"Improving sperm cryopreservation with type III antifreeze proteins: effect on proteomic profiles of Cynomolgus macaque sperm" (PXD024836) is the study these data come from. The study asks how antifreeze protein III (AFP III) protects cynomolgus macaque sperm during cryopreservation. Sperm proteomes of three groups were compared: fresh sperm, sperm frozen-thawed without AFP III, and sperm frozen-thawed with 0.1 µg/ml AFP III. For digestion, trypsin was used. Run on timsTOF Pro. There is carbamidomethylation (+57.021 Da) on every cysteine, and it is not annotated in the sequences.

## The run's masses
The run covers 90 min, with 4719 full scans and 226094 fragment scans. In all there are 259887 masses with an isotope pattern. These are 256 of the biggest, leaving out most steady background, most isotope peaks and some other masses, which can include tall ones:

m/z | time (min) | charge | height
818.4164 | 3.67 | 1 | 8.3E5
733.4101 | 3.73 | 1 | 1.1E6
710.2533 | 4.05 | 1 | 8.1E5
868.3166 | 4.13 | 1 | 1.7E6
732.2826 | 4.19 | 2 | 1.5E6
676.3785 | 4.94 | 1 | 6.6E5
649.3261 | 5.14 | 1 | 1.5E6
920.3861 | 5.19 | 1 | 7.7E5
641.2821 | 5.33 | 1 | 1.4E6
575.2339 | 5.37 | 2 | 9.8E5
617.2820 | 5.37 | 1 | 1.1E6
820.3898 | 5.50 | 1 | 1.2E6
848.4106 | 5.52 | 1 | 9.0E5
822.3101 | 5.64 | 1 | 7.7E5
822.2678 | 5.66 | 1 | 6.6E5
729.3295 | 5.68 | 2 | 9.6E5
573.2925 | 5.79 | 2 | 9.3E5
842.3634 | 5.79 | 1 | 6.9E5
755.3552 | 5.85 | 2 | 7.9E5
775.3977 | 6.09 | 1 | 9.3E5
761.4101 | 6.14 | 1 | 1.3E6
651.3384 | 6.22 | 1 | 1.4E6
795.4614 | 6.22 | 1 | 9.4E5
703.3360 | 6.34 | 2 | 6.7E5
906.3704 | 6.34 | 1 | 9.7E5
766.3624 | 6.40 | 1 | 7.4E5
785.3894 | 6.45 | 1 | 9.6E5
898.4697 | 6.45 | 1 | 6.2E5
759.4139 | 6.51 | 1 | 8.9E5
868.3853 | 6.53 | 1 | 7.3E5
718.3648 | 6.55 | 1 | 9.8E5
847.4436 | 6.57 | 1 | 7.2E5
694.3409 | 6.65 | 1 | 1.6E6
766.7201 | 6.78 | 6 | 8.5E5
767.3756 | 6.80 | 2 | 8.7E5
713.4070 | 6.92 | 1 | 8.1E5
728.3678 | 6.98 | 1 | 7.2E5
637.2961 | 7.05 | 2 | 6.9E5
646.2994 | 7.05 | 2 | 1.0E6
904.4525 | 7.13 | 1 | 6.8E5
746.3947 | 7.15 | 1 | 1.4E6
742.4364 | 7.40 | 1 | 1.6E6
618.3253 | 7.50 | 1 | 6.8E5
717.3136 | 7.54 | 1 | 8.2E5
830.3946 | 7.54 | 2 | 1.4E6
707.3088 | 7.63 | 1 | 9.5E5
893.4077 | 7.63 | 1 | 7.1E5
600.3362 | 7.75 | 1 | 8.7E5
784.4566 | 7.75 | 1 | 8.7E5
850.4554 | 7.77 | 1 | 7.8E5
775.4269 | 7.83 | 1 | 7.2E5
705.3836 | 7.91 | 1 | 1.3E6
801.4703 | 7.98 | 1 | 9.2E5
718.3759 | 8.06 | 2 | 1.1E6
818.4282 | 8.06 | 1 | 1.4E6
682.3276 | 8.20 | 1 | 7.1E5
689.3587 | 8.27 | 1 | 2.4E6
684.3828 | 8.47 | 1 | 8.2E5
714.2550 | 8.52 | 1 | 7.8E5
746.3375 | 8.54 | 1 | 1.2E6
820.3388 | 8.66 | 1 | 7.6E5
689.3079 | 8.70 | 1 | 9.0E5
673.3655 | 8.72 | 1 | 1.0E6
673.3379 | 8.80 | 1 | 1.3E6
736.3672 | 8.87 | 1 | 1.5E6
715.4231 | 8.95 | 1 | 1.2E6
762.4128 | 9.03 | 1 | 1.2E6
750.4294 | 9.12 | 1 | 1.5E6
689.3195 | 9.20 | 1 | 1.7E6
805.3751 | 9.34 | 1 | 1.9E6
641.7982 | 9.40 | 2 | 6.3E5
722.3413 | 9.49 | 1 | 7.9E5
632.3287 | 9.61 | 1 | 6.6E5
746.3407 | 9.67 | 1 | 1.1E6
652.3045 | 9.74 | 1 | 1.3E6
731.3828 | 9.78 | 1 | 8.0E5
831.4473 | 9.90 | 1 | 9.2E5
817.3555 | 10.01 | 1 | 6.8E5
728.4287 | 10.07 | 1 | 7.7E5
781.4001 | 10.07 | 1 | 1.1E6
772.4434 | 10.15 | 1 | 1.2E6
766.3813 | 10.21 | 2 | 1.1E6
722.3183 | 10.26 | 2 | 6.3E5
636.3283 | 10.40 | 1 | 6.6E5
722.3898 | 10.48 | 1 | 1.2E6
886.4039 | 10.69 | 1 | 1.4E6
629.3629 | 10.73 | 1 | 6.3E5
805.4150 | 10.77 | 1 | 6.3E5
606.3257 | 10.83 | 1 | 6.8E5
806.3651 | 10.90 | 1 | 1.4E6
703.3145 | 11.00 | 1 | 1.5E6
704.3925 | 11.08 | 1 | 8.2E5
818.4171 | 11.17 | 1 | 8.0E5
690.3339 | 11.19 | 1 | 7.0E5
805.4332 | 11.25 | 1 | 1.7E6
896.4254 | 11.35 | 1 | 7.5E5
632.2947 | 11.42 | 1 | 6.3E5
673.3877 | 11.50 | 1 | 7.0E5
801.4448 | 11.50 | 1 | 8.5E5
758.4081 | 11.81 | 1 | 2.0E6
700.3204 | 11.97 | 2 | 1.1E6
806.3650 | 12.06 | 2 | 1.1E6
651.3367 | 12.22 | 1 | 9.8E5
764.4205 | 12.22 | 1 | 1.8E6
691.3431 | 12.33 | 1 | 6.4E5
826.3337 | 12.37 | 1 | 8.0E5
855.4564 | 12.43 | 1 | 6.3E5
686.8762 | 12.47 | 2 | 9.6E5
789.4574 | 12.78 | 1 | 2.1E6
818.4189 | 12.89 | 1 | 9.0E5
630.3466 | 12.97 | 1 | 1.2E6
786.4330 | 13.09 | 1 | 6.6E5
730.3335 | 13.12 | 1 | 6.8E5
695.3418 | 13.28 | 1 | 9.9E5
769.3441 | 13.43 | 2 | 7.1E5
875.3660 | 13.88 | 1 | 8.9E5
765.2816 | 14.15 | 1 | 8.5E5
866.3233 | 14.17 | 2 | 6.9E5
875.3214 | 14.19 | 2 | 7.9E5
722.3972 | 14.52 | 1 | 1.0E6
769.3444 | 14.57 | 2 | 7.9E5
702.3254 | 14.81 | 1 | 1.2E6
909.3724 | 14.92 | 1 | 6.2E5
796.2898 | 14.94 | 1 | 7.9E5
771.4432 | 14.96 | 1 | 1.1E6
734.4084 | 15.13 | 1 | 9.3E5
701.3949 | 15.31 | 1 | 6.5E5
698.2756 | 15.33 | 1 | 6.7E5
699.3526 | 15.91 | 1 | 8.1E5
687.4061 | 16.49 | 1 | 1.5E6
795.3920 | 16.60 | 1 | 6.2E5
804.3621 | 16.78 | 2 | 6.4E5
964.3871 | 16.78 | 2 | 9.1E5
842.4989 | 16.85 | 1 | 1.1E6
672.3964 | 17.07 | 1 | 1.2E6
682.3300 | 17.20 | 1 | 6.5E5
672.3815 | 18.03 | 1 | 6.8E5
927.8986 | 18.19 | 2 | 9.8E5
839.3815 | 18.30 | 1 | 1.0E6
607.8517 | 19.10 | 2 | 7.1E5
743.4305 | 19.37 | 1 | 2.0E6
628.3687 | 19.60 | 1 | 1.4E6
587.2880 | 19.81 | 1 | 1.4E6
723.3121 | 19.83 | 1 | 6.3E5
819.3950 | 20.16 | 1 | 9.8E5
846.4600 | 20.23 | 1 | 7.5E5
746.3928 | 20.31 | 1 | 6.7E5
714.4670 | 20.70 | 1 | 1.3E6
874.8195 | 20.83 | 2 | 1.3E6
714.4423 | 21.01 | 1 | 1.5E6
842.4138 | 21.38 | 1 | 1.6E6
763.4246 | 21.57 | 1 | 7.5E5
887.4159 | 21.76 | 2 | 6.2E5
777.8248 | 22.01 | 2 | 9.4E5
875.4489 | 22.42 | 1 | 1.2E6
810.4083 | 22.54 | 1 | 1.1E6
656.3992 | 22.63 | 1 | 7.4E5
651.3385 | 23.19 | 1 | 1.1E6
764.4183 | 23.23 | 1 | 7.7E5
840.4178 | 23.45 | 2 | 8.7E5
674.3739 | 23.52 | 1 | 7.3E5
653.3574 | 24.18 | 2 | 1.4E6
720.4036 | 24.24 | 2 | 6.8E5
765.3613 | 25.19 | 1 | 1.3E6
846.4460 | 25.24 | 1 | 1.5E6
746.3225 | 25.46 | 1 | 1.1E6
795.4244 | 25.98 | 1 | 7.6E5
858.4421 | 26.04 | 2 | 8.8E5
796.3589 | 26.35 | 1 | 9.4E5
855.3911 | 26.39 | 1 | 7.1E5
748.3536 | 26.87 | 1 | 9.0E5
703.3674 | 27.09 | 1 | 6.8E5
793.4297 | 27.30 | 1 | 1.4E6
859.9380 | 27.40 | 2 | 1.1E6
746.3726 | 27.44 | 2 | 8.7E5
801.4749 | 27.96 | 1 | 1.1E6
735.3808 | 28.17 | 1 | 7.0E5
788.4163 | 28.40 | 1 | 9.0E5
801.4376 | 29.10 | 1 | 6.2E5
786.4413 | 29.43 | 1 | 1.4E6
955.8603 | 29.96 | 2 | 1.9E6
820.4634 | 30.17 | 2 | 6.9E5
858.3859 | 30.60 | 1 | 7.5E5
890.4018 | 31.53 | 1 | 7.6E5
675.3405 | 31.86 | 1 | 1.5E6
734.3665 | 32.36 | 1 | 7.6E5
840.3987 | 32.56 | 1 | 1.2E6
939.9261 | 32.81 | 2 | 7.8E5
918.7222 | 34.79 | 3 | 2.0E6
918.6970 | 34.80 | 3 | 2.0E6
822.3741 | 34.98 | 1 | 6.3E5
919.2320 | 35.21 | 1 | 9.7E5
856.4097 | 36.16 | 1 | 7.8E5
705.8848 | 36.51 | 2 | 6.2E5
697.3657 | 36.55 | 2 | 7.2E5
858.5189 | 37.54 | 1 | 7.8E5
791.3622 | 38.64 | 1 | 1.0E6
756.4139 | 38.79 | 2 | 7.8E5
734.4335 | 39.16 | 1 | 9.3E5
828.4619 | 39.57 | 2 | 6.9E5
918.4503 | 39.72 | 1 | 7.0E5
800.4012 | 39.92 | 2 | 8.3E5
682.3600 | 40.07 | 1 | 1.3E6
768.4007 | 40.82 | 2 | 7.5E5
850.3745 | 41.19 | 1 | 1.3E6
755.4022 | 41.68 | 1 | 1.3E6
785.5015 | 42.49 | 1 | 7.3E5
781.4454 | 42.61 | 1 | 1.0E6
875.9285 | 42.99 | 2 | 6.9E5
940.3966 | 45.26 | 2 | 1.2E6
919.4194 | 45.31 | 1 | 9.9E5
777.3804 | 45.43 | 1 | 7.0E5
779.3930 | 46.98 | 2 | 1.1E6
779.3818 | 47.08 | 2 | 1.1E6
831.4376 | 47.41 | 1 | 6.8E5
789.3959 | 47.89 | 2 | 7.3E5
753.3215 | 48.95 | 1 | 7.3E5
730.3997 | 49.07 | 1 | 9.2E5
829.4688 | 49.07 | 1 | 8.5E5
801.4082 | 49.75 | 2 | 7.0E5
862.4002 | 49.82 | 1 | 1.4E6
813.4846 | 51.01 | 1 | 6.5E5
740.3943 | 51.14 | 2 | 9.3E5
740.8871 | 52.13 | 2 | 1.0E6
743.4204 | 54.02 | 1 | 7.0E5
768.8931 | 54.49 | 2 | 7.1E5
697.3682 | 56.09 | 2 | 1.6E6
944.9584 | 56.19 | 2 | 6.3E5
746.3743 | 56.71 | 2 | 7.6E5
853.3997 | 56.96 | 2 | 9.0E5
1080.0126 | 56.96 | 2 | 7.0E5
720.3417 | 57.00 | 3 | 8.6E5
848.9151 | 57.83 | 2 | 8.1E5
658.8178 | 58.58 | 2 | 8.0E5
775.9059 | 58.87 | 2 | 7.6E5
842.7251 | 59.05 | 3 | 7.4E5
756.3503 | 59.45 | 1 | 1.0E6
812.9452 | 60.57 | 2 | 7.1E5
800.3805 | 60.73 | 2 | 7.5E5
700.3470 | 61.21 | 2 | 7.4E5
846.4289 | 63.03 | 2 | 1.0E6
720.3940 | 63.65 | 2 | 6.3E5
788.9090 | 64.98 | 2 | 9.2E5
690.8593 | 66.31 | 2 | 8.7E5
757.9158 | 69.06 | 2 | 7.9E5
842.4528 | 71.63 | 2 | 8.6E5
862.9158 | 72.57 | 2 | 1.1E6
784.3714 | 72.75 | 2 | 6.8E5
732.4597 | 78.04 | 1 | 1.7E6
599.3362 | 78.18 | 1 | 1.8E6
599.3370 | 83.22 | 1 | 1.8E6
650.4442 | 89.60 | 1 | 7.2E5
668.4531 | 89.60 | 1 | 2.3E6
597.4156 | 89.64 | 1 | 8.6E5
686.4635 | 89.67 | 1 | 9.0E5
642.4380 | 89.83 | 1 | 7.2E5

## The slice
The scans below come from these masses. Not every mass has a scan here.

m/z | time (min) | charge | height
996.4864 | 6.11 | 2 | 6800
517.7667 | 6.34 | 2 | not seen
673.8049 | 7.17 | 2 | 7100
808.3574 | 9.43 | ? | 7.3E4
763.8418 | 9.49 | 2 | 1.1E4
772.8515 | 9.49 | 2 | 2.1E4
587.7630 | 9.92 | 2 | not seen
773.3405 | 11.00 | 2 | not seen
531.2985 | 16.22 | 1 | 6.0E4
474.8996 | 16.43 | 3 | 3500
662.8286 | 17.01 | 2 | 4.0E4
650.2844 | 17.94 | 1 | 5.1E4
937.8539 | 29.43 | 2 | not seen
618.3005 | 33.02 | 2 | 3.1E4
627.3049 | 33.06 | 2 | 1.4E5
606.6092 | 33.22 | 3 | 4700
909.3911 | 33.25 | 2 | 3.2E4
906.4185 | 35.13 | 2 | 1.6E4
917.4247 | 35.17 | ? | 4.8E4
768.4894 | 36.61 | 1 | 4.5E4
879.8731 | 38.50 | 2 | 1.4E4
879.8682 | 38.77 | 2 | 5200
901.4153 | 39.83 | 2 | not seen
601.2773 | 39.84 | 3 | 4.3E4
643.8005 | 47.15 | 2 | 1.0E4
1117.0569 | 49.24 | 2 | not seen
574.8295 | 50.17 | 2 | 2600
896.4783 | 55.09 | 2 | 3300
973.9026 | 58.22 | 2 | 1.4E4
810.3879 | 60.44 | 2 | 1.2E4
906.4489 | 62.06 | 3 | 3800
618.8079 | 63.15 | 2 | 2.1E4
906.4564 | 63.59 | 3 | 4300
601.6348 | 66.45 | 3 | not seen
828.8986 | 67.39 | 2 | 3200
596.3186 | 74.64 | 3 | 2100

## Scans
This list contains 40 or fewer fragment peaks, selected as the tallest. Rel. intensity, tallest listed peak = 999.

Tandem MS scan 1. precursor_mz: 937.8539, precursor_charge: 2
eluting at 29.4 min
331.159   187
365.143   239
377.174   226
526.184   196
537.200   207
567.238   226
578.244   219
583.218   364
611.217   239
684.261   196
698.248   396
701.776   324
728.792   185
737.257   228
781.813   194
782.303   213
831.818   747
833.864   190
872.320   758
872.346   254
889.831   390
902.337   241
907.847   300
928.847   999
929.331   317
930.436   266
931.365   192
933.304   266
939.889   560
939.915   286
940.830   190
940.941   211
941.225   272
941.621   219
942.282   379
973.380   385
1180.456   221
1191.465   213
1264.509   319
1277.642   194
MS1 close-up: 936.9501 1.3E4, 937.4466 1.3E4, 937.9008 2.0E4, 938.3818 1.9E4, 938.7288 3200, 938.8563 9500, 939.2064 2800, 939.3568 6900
Rank 1: PDTCHSGFTGMFCSDR, very high
Identified fragments:
- prec-H2O²⁺, 928.847
- y7, 872.320
- y14²⁺, 831.818
- b6, 698.248
- y8, 973.380
- y11, 1264.509
- prec-NH3²⁺, 929.331
- b8, 902.337
- b5, 611.217
- b7-H2O, 737.257
- y3, 377.174
- y4, 537.200
- y5, 684.261

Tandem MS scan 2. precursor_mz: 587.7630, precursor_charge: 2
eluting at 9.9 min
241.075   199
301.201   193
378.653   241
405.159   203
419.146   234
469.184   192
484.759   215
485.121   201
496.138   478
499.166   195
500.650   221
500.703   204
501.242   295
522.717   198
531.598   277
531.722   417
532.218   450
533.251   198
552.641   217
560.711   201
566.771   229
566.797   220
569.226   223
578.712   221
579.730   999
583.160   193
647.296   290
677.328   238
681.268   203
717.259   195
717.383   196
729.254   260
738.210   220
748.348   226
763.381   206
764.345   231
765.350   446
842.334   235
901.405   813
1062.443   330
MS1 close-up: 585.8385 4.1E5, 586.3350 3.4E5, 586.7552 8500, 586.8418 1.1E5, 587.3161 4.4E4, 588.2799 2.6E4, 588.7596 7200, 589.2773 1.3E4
Rank 1: LCHSSQEWK, very high
Identified fragments:
- y7, 901.405
- y5, 677.328
- b7, 842.334
- y6, 764.345
- y8-NH3²⁺, 522.717

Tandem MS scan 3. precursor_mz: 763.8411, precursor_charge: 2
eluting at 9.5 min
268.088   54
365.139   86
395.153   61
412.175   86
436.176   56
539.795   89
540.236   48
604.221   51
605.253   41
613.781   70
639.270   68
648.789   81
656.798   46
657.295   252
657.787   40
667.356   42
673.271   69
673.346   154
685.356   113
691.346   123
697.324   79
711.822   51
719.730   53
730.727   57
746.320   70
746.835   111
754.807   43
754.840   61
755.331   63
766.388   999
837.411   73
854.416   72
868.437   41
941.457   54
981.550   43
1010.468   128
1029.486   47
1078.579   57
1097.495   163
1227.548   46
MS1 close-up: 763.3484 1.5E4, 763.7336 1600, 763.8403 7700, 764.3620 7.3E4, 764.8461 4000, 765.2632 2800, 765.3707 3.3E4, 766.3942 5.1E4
Rank 1: none found

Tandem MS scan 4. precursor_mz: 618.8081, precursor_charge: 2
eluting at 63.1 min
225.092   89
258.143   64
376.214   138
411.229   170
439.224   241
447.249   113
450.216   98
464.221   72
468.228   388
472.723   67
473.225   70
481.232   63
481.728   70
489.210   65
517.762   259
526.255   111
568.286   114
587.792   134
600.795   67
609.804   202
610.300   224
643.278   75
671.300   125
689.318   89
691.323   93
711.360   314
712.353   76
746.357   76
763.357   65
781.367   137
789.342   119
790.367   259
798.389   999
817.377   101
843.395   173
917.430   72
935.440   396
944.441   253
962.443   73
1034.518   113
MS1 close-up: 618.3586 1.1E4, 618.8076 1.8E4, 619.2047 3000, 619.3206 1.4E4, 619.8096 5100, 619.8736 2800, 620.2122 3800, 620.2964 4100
Rank 1: TTVHSYTATQK, very high
Identified fragments:
- y7, 798.389
- y8, 935.440
- y8²⁺, 468.228
- y6, 711.360
- b7, 790.367
- y9²⁺, 517.762
- b9-H2O, 944.441
- b4, 439.224
- prec-NH3²⁺, 610.300
- prec-H2O²⁺, 609.804
- b8-H2O, 843.395
- a4, 411.229
- y3, 376.214
- y7-NH3, 781.367
- b6-H2O, 671.300
- y10²⁺, 568.286
- y4, 447.249
- y9, 1034.518
- b5, 526.255
- b6, 689.318
- b9, 962.443
- y8-H2O, 917.430
- b9²⁺, 481.728
- b9-H2O²⁺ isotope, 473.225
- b9-H2O²⁺, 472.723
- y2-NH3, 258.143

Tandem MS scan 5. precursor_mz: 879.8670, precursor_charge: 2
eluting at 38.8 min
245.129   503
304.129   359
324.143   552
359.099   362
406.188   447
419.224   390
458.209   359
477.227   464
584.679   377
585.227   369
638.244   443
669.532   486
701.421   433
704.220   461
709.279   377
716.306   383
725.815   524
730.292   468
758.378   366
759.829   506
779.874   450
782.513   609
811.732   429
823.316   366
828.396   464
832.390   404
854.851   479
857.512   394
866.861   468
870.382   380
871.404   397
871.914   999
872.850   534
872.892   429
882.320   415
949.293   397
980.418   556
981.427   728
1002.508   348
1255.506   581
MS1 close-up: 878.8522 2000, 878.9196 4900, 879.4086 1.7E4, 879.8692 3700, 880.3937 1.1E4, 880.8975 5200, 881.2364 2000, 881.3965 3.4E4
Rank 1: IMVCGSMPYDDSDIR, low
Identified fragments:
- y11, 1255.506
- y8, 980.418
- b2, 245.129

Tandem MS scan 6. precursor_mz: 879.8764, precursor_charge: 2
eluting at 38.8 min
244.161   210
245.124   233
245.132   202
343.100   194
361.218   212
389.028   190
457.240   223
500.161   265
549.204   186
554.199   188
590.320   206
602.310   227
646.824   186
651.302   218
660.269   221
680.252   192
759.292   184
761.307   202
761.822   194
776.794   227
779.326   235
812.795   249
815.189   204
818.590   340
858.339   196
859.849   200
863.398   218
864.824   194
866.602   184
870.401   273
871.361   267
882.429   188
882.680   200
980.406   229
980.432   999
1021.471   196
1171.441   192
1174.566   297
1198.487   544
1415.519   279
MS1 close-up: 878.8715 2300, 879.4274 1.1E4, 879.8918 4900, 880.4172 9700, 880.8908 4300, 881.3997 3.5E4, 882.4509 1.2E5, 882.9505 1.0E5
Rank 1: IMVCGSMPYDDSDIR, low
Identified fragments:
- y8, 980.432
- y10, 1198.487
- prec-NH3²⁺, 871.361
- b7, 779.326
- b2, 245.132
- b7-H2O, 761.307

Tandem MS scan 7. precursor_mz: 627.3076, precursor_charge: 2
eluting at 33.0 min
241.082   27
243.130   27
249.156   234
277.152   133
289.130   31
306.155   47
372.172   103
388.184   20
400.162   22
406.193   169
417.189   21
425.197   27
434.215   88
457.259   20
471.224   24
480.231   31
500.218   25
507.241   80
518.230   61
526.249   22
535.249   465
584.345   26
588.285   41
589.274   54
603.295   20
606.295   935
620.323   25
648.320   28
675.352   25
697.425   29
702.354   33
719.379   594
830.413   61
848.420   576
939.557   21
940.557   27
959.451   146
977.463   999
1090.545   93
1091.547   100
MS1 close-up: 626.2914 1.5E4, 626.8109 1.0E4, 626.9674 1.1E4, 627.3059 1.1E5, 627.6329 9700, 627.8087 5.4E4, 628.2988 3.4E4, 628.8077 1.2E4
Rank 1: YLEEIATQMR, very high
Identified fragments:
- y8, 977.463
- y5, 606.295
- y6, 719.379
- y7, 848.420
- a2, 249.156
- b3, 406.193
- y8-H2O, 959.451
- b2, 277.152
- internal LEE, 372.172
- y9 isotope, 1091.547
- y9, 1090.545
- y3, 434.215
- y4-NH3, 518.230
- y7-H2O, 830.413
- y5-NH3, 589.274
- y2, 306.155
- y5-H2O, 588.285
- y6-NH3, 702.354
- y2-NH3, 289.130
- y8-H2O²⁺, 480.231
- b5, 648.320
- internal LE, 243.130
- a5, 620.323
- y3-NH3, 417.189
- b3-H2O, 388.184

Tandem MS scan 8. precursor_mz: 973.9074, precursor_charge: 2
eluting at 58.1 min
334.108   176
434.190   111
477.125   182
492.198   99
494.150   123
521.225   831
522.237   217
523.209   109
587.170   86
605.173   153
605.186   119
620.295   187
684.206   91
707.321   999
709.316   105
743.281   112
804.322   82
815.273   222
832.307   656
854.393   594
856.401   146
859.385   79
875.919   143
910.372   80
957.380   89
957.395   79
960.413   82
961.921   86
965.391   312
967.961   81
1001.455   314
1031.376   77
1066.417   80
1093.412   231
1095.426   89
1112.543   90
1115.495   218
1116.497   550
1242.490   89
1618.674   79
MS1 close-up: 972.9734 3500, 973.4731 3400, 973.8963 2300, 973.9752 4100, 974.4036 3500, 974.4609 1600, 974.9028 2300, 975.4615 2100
Rank 1: DDMDQNLNFFSVSSDGR, very high
Identified fragments:
- y7, 707.321
- y5, 521.225
- b7, 832.307
- y8, 854.393
- y9, 1001.455
- prec-NH3²⁺, 965.391
- b9, 1093.412
- b7-NH3, 815.273
- y10, 1115.495
- y6, 620.295
- b4, 477.125
- a3, 334.108
- b5, 605.186
- y4, 434.190
- b5-H2O, 587.170

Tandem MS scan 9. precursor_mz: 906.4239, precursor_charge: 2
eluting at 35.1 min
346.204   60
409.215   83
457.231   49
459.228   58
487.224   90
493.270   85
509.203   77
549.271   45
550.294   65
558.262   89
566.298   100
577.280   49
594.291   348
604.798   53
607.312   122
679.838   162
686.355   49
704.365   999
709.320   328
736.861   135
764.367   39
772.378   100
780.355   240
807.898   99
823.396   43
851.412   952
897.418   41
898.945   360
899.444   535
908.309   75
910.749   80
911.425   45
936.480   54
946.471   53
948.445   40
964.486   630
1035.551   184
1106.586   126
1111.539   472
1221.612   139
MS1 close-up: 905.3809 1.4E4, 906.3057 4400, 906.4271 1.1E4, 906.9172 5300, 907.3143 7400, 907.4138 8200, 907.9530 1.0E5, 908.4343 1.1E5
Rank 1: PVSLTSTTSSSGSSRDSR, low
Identified fragments:
- y8, 851.412
- prec-H2O²⁺, 897.418
- y7, 764.367

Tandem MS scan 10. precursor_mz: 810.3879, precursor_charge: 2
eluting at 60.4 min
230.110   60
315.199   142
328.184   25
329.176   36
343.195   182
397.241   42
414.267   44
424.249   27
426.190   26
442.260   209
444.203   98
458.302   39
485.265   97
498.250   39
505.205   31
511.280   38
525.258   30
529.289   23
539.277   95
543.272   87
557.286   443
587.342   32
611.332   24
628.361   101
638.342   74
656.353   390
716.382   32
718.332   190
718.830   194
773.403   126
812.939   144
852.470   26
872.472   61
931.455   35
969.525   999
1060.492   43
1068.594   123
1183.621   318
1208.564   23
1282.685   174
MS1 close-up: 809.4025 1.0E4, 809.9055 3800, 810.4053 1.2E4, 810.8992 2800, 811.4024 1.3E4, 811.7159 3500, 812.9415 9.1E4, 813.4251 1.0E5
Rank 1: ALPMFESNFVQVTH, low
Identified fragments:
- y12²⁺ isotope, 718.830
- y12²⁺, 718.332
- y9, 1060.492
- y8, 931.455

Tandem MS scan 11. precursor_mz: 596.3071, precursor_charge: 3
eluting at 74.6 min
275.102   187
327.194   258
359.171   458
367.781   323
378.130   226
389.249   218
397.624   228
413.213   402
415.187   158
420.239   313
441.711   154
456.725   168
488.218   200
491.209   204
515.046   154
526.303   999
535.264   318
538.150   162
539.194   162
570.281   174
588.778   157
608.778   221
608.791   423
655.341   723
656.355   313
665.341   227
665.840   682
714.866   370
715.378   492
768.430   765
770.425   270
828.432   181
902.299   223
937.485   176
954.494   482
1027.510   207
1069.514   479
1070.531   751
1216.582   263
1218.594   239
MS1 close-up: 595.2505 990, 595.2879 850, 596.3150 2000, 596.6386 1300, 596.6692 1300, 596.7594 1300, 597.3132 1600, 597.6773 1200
Rank 1: MNLVLFDDALEHLTR, very high
Identified fragments:
- y4, 526.303
- y6, 768.430
- y5, 655.341
- y8, 954.494
- y9, 1069.514
- b3, 359.171
- y10²⁺, 608.791
- y12²⁺, 714.866
- y9²⁺, 535.264
- y7²⁺, 420.239
- y10, 1216.582
- y11²⁺, 665.341
- y3, 389.249
- internal LFDD, 491.209
- y14²⁺, 828.432
- y8-NH3, 937.485

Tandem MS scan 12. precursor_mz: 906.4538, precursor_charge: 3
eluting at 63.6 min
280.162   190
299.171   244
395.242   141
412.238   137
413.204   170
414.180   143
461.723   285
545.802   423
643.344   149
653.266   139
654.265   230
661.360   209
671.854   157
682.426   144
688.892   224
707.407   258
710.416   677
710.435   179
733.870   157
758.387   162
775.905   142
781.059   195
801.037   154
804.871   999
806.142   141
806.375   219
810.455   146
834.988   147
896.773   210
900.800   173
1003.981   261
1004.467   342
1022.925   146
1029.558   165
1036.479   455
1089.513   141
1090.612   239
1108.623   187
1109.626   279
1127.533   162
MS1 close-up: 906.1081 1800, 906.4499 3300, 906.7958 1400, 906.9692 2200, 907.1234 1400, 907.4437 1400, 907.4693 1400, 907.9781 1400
Rank 1: QAVLGAGLPISTPCTTINKVCASGMK[+43.0058], very low / QAVLGAGLPISTPCTTINK[+43.0058]VCASGMK, very low
Identified fragments for the leading candidate:
- b8, 710.416
- y18²⁺, 1004.467
- b3, 299.171
- b12-H2O, 1090.612
- b12, 1108.623
- prec-NH3³⁺, 900.800
- a8, 682.426

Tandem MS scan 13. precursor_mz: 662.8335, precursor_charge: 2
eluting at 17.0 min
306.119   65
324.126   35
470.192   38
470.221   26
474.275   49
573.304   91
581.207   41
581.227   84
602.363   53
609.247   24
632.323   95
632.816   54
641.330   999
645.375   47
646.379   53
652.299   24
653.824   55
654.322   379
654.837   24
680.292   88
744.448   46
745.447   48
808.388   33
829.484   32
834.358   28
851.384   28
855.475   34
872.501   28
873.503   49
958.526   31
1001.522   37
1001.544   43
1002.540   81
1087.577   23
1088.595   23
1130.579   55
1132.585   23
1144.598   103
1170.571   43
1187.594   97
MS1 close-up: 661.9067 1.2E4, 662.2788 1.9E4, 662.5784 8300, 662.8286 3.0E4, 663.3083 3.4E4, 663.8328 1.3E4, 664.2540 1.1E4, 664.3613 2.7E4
Rank 1: HGEEQVK[+43.0058]IWR, high
Identified fragments:
- prec-NH3²⁺, 654.322
- y9, 1187.594
- b6, 680.292
- b5, 581.227
- b3-H2O, 306.119
- y8, 1130.579
- prec-H2O²⁺, 653.824
- y3, 474.275
- y4, 645.375
- y5, 744.448
- y9-NH3, 1170.571
- y7, 1001.544
- b3, 324.126
- y6-NH3, 855.475
- b7-NH3, 834.358
- b7, 851.384
- y6, 872.501
- a6, 652.299

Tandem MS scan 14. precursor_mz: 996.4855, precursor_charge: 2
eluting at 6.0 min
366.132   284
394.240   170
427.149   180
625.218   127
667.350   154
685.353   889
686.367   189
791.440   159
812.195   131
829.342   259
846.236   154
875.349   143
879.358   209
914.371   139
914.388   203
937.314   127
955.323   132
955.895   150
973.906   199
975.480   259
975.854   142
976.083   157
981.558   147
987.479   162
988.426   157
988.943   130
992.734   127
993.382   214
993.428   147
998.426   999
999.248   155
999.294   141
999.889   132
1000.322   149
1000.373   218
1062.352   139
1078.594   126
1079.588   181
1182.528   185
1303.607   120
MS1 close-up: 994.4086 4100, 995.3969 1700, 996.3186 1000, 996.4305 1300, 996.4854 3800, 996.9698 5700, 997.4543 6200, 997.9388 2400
Rank 1: TNNNQSPSAPPAKPPSTQR, low
Identified fragments:
- y6, 685.353
- b9, 914.388
- b4-NH3, 427.149
- prec-H2O²⁺, 987.479
- y6-H2O, 667.350
- y9, 981.558
- b10-H2O, 993.428
- y10, 1078.594

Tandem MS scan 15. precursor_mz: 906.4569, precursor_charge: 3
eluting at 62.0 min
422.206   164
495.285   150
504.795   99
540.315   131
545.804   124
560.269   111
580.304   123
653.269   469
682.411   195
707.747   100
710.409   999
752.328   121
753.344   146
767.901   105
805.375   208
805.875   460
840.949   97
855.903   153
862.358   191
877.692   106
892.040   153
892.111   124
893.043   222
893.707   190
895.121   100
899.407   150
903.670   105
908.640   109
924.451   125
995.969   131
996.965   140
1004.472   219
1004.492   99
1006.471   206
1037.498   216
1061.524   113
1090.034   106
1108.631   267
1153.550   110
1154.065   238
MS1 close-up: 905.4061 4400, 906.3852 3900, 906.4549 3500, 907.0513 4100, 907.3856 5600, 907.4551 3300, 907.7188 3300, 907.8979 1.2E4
Rank 1: QAVLGAGLPISTPCTTINK[+43.0058]VCASGMK, low
Identified fragments:
- b8, 710.409
- y6, 653.269
- b12, 1108.631
- y9, 1037.498
- y14²⁺, 805.375
- y4, 422.206
- y15²⁺, 855.903
- y16²⁺, 899.407
- b6, 540.315
- y18-NH3²⁺, 995.969
- b7-NH3, 580.304
- y7, 752.328
- y22²⁺, 1153.550
- y18²⁺, 1004.492

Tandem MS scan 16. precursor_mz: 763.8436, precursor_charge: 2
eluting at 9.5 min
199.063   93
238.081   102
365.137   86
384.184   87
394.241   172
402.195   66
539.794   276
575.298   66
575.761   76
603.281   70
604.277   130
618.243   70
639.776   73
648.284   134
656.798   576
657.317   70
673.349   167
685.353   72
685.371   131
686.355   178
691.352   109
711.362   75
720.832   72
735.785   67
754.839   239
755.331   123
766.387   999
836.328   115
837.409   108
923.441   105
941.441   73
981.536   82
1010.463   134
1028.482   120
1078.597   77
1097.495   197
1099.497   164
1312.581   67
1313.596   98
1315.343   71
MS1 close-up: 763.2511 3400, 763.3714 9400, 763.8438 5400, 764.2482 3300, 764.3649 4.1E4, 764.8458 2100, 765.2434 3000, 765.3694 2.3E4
Rank 1: DVSQS[-18.0106]SSYSQTEVK, very low / DVSQSS[-18.0106]SYSQTEVK, very low
Identified fragments for the leading candidate:
- y12²⁺, 656.798
- prec-H2O²⁺, 754.839
- y10, 1097.495
- y9-H2O, 1010.463
- y12-NH3²⁺, 648.284
- y11-H2O²⁺, 604.277
- prec-NH3²⁺, 755.331
- y9, 1028.482
- b8, 836.328
- y6, 691.352
- y8-H2O, 923.441
- internal VSQS[-18.0106], 384.184
- y8, 941.441
- y12, 1312.581

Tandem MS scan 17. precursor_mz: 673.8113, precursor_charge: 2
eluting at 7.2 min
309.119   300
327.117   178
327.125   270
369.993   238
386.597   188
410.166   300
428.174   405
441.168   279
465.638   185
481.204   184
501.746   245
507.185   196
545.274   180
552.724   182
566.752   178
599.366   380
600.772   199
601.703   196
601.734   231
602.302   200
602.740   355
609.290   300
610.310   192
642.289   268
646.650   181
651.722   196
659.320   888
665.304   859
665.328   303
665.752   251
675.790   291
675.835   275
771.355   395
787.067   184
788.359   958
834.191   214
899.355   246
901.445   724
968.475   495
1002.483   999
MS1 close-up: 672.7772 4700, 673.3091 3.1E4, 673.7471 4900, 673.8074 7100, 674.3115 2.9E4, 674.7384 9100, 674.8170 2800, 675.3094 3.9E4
Rank 1: ESQTLENNFHK, very high
Identified fragments:
- y8, 1002.483
- y6, 788.359
- y5, 659.320
- prec-NH3²⁺, 665.304
- y7, 901.445
- b4-H2O, 428.174
- y10²⁺, 609.290
- b3-H2O, 327.125
- y5-NH3, 642.289
- b8-NH3, 899.355
- y8²⁺, 501.746
- y10-NH3²⁺, 600.772
- y4, 545.274

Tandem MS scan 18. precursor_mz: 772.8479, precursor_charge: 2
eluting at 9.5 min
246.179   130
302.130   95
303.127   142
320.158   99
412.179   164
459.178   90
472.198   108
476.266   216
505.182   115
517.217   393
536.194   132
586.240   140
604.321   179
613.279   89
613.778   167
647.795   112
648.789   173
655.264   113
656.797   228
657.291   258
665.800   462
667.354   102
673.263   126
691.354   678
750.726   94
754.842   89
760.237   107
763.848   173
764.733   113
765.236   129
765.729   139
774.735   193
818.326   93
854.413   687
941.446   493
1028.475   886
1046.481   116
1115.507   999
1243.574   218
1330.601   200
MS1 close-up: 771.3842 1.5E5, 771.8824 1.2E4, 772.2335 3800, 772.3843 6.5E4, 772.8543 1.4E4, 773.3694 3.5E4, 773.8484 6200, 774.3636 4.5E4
Rank 1: DVSQSSSYSQTEVK, very high
Identified fragments:
- y10, 1115.507
- y9, 1028.475
- y7, 854.413
- y6, 691.354
- y8, 941.446
- y12²⁺, 665.800
- b5, 517.217
- y12-NH3²⁺, 657.291
- y12-H2O²⁺, 656.797
- y11, 1243.574
- y4, 476.266
- y12, 1330.601
- y5, 604.321
- prec-H2O²⁺, 763.848
- y11-NH3²⁺, 613.778
- b4-H2O, 412.179
- internal SQS, 303.127
- b6-H2O, 586.240
- y2, 246.179
- b3, 302.130
- y11-H2O²⁺, 613.279

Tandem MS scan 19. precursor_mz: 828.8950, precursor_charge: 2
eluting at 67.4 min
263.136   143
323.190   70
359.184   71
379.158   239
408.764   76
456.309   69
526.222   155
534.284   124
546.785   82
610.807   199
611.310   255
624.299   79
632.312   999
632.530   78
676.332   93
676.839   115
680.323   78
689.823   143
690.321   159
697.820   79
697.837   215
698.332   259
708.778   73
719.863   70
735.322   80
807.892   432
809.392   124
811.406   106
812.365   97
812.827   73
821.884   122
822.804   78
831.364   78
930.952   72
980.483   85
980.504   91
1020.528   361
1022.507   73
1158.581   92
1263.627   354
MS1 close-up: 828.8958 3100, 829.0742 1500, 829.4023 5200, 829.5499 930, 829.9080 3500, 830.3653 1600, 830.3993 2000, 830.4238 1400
Rank 1: YVMPWK[+43.0058]ENMIFR, low
Identified fragments:
- y9²⁺, 632.312
- y9, 1263.627
- y10²⁺ isotope, 698.332
- y10²⁺, 697.837
- b2, 263.136
- y6, 809.392
- y7, 980.504

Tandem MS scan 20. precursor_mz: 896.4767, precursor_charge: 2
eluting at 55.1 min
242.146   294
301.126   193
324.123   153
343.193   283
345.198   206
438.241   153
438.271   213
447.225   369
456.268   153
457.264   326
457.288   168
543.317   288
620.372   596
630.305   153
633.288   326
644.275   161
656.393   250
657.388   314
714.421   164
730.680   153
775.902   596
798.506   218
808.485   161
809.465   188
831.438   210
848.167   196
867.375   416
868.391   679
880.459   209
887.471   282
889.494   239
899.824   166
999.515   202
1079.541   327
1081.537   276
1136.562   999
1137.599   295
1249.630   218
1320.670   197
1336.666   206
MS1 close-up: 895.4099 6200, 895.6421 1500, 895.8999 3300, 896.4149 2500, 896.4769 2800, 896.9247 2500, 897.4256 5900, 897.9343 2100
Rank 1: LQTISIGLVSFGEHYK, high
Identified fragments:
- y10, 1136.562
- y14²⁺, 775.902
- y7, 867.375
- y3, 447.225
- y9, 1079.541
- y5, 633.288
- b2, 242.146
- b5, 543.317
- b3, 343.193
- prec-H2O²⁺, 887.471
- b6, 656.393
- y11, 1249.630
- b4-H2O, 438.271
- y12, 1336.666
- internal HY, 301.126
- b8-NH3, 809.465
- b8-H2O, 808.485
- b4, 456.268

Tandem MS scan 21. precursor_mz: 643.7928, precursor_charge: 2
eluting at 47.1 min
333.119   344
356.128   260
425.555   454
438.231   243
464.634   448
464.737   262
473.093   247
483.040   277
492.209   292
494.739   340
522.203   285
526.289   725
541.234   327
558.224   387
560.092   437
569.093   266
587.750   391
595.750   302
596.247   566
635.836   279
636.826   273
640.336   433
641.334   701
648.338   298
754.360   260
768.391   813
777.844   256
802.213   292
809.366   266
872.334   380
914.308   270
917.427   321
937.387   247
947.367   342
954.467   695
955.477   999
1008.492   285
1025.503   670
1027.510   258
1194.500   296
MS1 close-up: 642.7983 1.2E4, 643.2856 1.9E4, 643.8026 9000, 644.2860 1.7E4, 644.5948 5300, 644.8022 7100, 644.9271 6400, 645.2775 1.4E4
Rank 1: TCAWQNEIHK, very high
Identified fragments:
- y6, 768.391
- y4, 526.289
- y7, 954.467
- y8, 1025.503
- y5, 640.336
- internal WQNE, 558.224
- b3, 333.119

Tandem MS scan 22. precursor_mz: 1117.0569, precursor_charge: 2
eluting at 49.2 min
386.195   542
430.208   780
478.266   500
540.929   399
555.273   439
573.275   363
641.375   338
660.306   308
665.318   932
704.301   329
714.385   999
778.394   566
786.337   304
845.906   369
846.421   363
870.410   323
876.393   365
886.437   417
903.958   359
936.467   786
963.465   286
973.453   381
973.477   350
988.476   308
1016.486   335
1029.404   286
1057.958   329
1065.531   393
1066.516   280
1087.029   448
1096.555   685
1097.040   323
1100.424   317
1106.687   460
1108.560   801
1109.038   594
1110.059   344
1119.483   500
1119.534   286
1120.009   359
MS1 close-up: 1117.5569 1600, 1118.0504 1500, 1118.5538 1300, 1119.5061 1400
Rank 1: AVCVLK[+43.0058]GDSPVQGTINFEQK, low
Identified fragments:
- b6, 714.385
- y5, 665.318
- y8, 936.467
- b4, 430.208
- y3-H2O, 386.195
- b8, 886.437

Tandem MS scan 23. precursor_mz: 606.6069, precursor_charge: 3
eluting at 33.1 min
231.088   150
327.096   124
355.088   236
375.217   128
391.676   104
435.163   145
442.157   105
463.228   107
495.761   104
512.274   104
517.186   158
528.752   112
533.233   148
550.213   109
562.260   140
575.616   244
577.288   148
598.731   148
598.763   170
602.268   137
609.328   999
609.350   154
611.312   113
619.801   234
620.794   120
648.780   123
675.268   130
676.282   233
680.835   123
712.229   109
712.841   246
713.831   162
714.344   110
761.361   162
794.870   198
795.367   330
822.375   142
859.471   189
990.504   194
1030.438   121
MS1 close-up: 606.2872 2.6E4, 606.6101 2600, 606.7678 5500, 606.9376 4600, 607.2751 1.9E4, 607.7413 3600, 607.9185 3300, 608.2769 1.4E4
Rank 1: TEYWTM[+15.9949]MHIPHVEK, very high
Identified fragments:
- y5, 609.328
- y11²⁺, 712.841
- y10²⁺, 619.801
- y8, 990.504
- y7, 859.471
- internal TM[+15.9949]MH, 517.186
- internal WTM[+15.9949], 435.163
- y3, 375.217
- y11-CH4SO²⁺, 680.835
- internal PHVE, 463.228
- y8²⁺, 495.761
- y4, 512.274

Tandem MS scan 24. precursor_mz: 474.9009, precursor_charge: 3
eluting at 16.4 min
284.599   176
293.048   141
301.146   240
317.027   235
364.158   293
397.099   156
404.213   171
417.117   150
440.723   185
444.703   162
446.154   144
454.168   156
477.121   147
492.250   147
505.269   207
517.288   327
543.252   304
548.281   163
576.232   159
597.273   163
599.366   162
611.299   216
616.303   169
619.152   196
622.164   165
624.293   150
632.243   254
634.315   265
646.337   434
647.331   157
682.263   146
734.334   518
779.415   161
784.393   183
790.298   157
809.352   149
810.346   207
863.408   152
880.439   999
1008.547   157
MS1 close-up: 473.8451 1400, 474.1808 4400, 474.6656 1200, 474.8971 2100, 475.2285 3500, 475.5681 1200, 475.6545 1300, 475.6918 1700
Rank 1: PDAMKPHEIQEK, low
Identified fragments:
- y7, 880.439
- y5, 646.337
- y4, 517.288
- b5, 543.252
- internal PHE, 364.158
- y7²⁺, 440.723
- y3, 404.213
- b8-H2O²⁺, 444.703
- y8, 1008.547
- y7-NH3, 863.408
- internal KPHE, 492.250

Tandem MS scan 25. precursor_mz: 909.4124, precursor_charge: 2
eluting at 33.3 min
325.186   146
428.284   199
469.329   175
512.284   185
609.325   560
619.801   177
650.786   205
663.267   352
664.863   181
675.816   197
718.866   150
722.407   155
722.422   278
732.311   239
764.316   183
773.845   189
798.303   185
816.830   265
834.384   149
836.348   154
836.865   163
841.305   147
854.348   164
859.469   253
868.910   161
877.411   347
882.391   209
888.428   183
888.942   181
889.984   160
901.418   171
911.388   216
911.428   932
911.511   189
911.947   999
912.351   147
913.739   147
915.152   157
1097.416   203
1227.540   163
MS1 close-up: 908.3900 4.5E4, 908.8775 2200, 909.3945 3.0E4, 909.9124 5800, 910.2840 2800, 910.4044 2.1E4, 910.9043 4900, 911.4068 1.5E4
Same neutral mass as scan 23, at another charge and at about the same time. Recurring here: scan 23's y4, y5, y7 and y10²⁺.
Rank 1: TEYWTM[+15.9949]MHIPHVEK, low / TEYWTMM[+15.9949]HIPHVEK, very low
Identified fragments for the leading candidate:
- y5, 609.325
- b5-H2O, 663.267
- prec-CH4SO²⁺, 877.411
- y6, 722.422
- y7, 859.469
- y4, 512.284
- b6-CH4SO, 764.316
- y10²⁺, 619.801
- b13²⁺, 836.348

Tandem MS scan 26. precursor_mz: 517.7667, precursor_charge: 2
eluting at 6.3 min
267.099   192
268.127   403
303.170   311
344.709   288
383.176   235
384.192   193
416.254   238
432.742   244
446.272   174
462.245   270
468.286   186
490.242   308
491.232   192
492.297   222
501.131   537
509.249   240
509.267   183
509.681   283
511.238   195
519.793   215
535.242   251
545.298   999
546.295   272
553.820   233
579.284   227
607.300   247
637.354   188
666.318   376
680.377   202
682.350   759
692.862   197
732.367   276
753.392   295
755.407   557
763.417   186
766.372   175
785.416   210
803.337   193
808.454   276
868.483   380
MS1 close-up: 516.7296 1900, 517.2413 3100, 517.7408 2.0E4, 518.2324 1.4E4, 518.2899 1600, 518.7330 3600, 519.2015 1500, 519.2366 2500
Rank 1: [-18.0106]-EIGAHELQR, very low
Identified fragments:
- y4, 545.298
- y5, 682.350
- y2, 303.170
- b5, 490.242
- y6, 753.392
- b7, 732.367
- y8²⁺, 462.245
- y3, 416.254
- prec-NH3²⁺, 509.267

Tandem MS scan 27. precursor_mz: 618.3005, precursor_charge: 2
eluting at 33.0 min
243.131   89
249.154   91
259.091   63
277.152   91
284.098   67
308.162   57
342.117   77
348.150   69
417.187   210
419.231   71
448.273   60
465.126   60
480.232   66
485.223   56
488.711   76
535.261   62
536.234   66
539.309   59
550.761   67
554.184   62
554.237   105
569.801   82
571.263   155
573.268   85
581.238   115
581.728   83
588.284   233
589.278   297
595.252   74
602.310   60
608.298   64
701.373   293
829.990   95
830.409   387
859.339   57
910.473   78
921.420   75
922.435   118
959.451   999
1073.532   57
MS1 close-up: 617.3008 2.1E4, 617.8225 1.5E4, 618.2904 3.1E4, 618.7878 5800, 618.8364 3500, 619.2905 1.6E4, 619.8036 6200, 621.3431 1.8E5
Rank 1: YLEEIAT[-18.0106]QMR, very low
Identified fragments:
- y8, 959.451
- y7, 830.409
- y6, 701.373
- y5, 588.284
- y3-NH3, 417.187
- y5-NH3, 571.263
- a2, 249.154
- b2, 277.152
- internal LE, 243.131
- y8²⁺, 480.232
- internal EE, 259.091

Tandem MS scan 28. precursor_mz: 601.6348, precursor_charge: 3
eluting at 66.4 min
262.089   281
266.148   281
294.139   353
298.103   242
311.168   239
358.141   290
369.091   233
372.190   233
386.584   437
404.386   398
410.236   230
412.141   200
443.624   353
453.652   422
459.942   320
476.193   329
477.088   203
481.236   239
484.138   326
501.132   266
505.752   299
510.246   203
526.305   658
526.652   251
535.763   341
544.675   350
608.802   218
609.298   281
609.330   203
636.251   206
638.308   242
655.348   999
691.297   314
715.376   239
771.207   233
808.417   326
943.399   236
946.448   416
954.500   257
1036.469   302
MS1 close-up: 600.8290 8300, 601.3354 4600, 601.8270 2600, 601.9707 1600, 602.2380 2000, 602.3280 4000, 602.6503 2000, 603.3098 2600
Compared with scan 11, the neutral mass is about 15.98 Da heavier. Shared peaks include scan 11's y4, y5, y8 and y10²⁺.
Rank 1: M[+15.9949]NLVLFDDALEHLTR, high
Identified fragments:
- y5, 655.348
- y4, 526.305
- b8-H2O, 946.448
- b3-NH3, 358.141
- b2, 262.089
- y10²⁺ isotope, 609.298
- y8, 954.500
- y10²⁺, 608.802

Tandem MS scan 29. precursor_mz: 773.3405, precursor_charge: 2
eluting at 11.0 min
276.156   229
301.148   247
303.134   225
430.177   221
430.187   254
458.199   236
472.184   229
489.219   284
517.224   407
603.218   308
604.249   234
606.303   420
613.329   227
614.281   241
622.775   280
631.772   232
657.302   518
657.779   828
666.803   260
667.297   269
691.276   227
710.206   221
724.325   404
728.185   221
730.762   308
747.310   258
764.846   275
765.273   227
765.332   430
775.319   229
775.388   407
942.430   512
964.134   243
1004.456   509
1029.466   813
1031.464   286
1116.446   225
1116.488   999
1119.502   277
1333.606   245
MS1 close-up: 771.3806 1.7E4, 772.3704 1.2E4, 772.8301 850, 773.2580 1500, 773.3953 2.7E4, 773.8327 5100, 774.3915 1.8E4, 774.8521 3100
Against scan 18, this peptide measures about 0.99 Da heavier. Shared peaks include scan 18's b5. Moved by the same mass: that scan's y8 to 942.430, y9 to 1029.466, y10 to 1116.488.
Rank 1: DVSQSSSYSQ[+0.9840]TEVK, low
Identified fragments:
- y10, 1116.488
- y12-NH3²⁺, 657.779
- y9, 1029.466
- y8, 942.430
- b5, 517.224
- y11²⁺, 622.775
- b4, 430.187
- b6, 604.249
- b7, 691.276

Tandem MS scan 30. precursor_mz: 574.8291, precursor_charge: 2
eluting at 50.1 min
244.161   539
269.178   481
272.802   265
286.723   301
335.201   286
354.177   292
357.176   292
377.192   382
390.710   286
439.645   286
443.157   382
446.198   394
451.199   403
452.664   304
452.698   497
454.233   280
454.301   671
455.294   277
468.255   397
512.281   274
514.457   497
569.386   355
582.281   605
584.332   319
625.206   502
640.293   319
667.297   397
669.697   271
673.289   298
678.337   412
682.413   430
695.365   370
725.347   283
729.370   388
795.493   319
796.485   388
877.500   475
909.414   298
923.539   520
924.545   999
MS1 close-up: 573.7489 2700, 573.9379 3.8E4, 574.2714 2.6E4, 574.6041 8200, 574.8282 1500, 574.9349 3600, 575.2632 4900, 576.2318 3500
Rank 1: PQQLDIPIPK, very high
Identified fragments:
- y4, 454.301
- b5, 582.281
- y2, 244.161
- y8, 923.539
- y6, 682.413
- b6-NH3, 678.337
- b6, 695.365
- y7, 795.493
- b3, 354.177
- internal QLD, 357.176

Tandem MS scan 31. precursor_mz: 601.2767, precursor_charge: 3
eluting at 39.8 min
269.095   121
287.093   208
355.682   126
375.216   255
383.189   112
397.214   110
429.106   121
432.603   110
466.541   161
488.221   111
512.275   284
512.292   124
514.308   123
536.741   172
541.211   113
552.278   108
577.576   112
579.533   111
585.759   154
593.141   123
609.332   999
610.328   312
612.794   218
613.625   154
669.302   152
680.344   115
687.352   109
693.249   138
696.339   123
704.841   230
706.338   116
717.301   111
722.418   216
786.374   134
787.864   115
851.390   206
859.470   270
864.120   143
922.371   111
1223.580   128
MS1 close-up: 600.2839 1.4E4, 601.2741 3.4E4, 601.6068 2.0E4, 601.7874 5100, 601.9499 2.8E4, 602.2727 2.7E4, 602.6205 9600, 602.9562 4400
Against scan 23, this peptide measures about 15.99 Da lighter. The peaks in common include that scan's y3, y4, y5 and y7. Shifted by that mass, divided by the ion's charge: scan 23's y11²⁺ to 704.841.
Rank 1: TEYWTMMHIPHVEK, high
Identified fragments:
- y5, 609.332
- y4, 512.275
- y7, 859.470
- y3, 375.216
- y11²⁺, 704.841
- y6, 722.418
- y12²⁺, 786.374
- y11-NH3²⁺, 696.339
- y9-H2O²⁺, 552.278

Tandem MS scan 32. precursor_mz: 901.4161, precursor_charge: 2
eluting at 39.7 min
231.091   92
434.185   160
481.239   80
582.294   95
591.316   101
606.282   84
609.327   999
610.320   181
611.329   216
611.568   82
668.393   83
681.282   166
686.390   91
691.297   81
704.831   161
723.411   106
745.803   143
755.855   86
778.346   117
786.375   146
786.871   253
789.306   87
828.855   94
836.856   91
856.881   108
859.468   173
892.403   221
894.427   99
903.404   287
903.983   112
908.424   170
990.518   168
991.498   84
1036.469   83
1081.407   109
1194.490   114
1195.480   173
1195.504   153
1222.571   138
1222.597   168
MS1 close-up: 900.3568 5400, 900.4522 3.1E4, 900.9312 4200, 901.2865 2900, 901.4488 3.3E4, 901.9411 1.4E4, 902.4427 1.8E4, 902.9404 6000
Same neutral mass as scan 31, in a different charge state and at about the same time. Shared peaks include that scan's y5, y7, y11²⁺ and y12²⁺.
Rank 1: TEYWTMMHIPHVEK, high
Identified fragments:
- y5, 609.327
- y12²⁺ isotope, 786.871
- prec-H2O²⁺, 892.403
- y7, 859.468
- y8, 990.518
- y10, 1222.597
- b5, 681.282
- y11²⁺, 704.831
- y12²⁺, 786.375
- y5-H2O, 591.316

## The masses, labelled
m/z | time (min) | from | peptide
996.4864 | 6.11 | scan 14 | TNNNQSPSAPPAKPPSTQR (uncertain)
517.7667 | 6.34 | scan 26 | [-18.0106]-EIGAHELQR (only a guess)
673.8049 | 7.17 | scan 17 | ESQTLENNFHK
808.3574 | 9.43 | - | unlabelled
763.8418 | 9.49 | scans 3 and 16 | DVSQS[-18.0106]SSYSQTEVK (only a guess)
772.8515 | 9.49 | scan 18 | DVSQSSSYSQTEVK
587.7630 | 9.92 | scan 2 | LCHSSQEWK
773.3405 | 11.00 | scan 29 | DVSQSSSYSQ[+0.9840]TEVK (uncertain)
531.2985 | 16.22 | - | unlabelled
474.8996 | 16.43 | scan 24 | PDAMKPHEIQEK (only a guess)
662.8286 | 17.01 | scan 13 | HGEEQVK[+43.0058]IWR
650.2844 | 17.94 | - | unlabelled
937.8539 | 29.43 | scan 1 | PDTCHSGFTGMFCSDR
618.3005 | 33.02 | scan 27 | YLEEIAT[-18.0106]QMR (only a guess)
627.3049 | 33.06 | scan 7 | YLEEIATQMR
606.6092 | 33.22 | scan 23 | TEYWTM[+15.9949]MHIPHVEK
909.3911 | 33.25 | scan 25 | TEYWTM[+15.9949]MHIPHVEK (site uncertain)
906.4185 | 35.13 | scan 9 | PVSLTSTTSSSGSSRDSR (uncertain)
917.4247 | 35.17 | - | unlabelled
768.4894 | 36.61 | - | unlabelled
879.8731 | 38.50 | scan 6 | IMVCGSMPYDDSDIR (only a guess)
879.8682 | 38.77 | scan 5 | IMVCGSMPYDDSDIR (uncertain)
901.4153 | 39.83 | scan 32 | TEYWTMMHIPHVEK
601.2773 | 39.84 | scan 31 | TEYWTMMHIPHVEK
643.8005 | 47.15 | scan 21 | TCAWQNEIHK
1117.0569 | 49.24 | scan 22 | AVCVLK[+43.0058]GDSPVQGTINFEQK (only a guess)
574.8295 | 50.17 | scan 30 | PQQLDIPIPK
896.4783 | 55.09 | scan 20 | LQTISIGLVSFGEHYK
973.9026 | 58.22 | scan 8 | DDMDQNLNFFSVSSDGR
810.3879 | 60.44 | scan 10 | ALPMFESNFVQVTH (uncertain)
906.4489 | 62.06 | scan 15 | QAVLGAGLPISTPCTTINK[+43.0058]VCASGMK (only a guess)
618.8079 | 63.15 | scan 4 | TTVHSYTATQK
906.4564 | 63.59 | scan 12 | QAVLGAGLPISTPCTTINKVCASGMK[+43.0058] (only a guess)
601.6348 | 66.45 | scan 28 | M[+15.9949]NLVLFDDALEHLTR
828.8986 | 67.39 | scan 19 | YVMPWK[+43.0058]ENMIFR (only a guess)
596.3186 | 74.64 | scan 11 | MNLVLFDDALEHLTR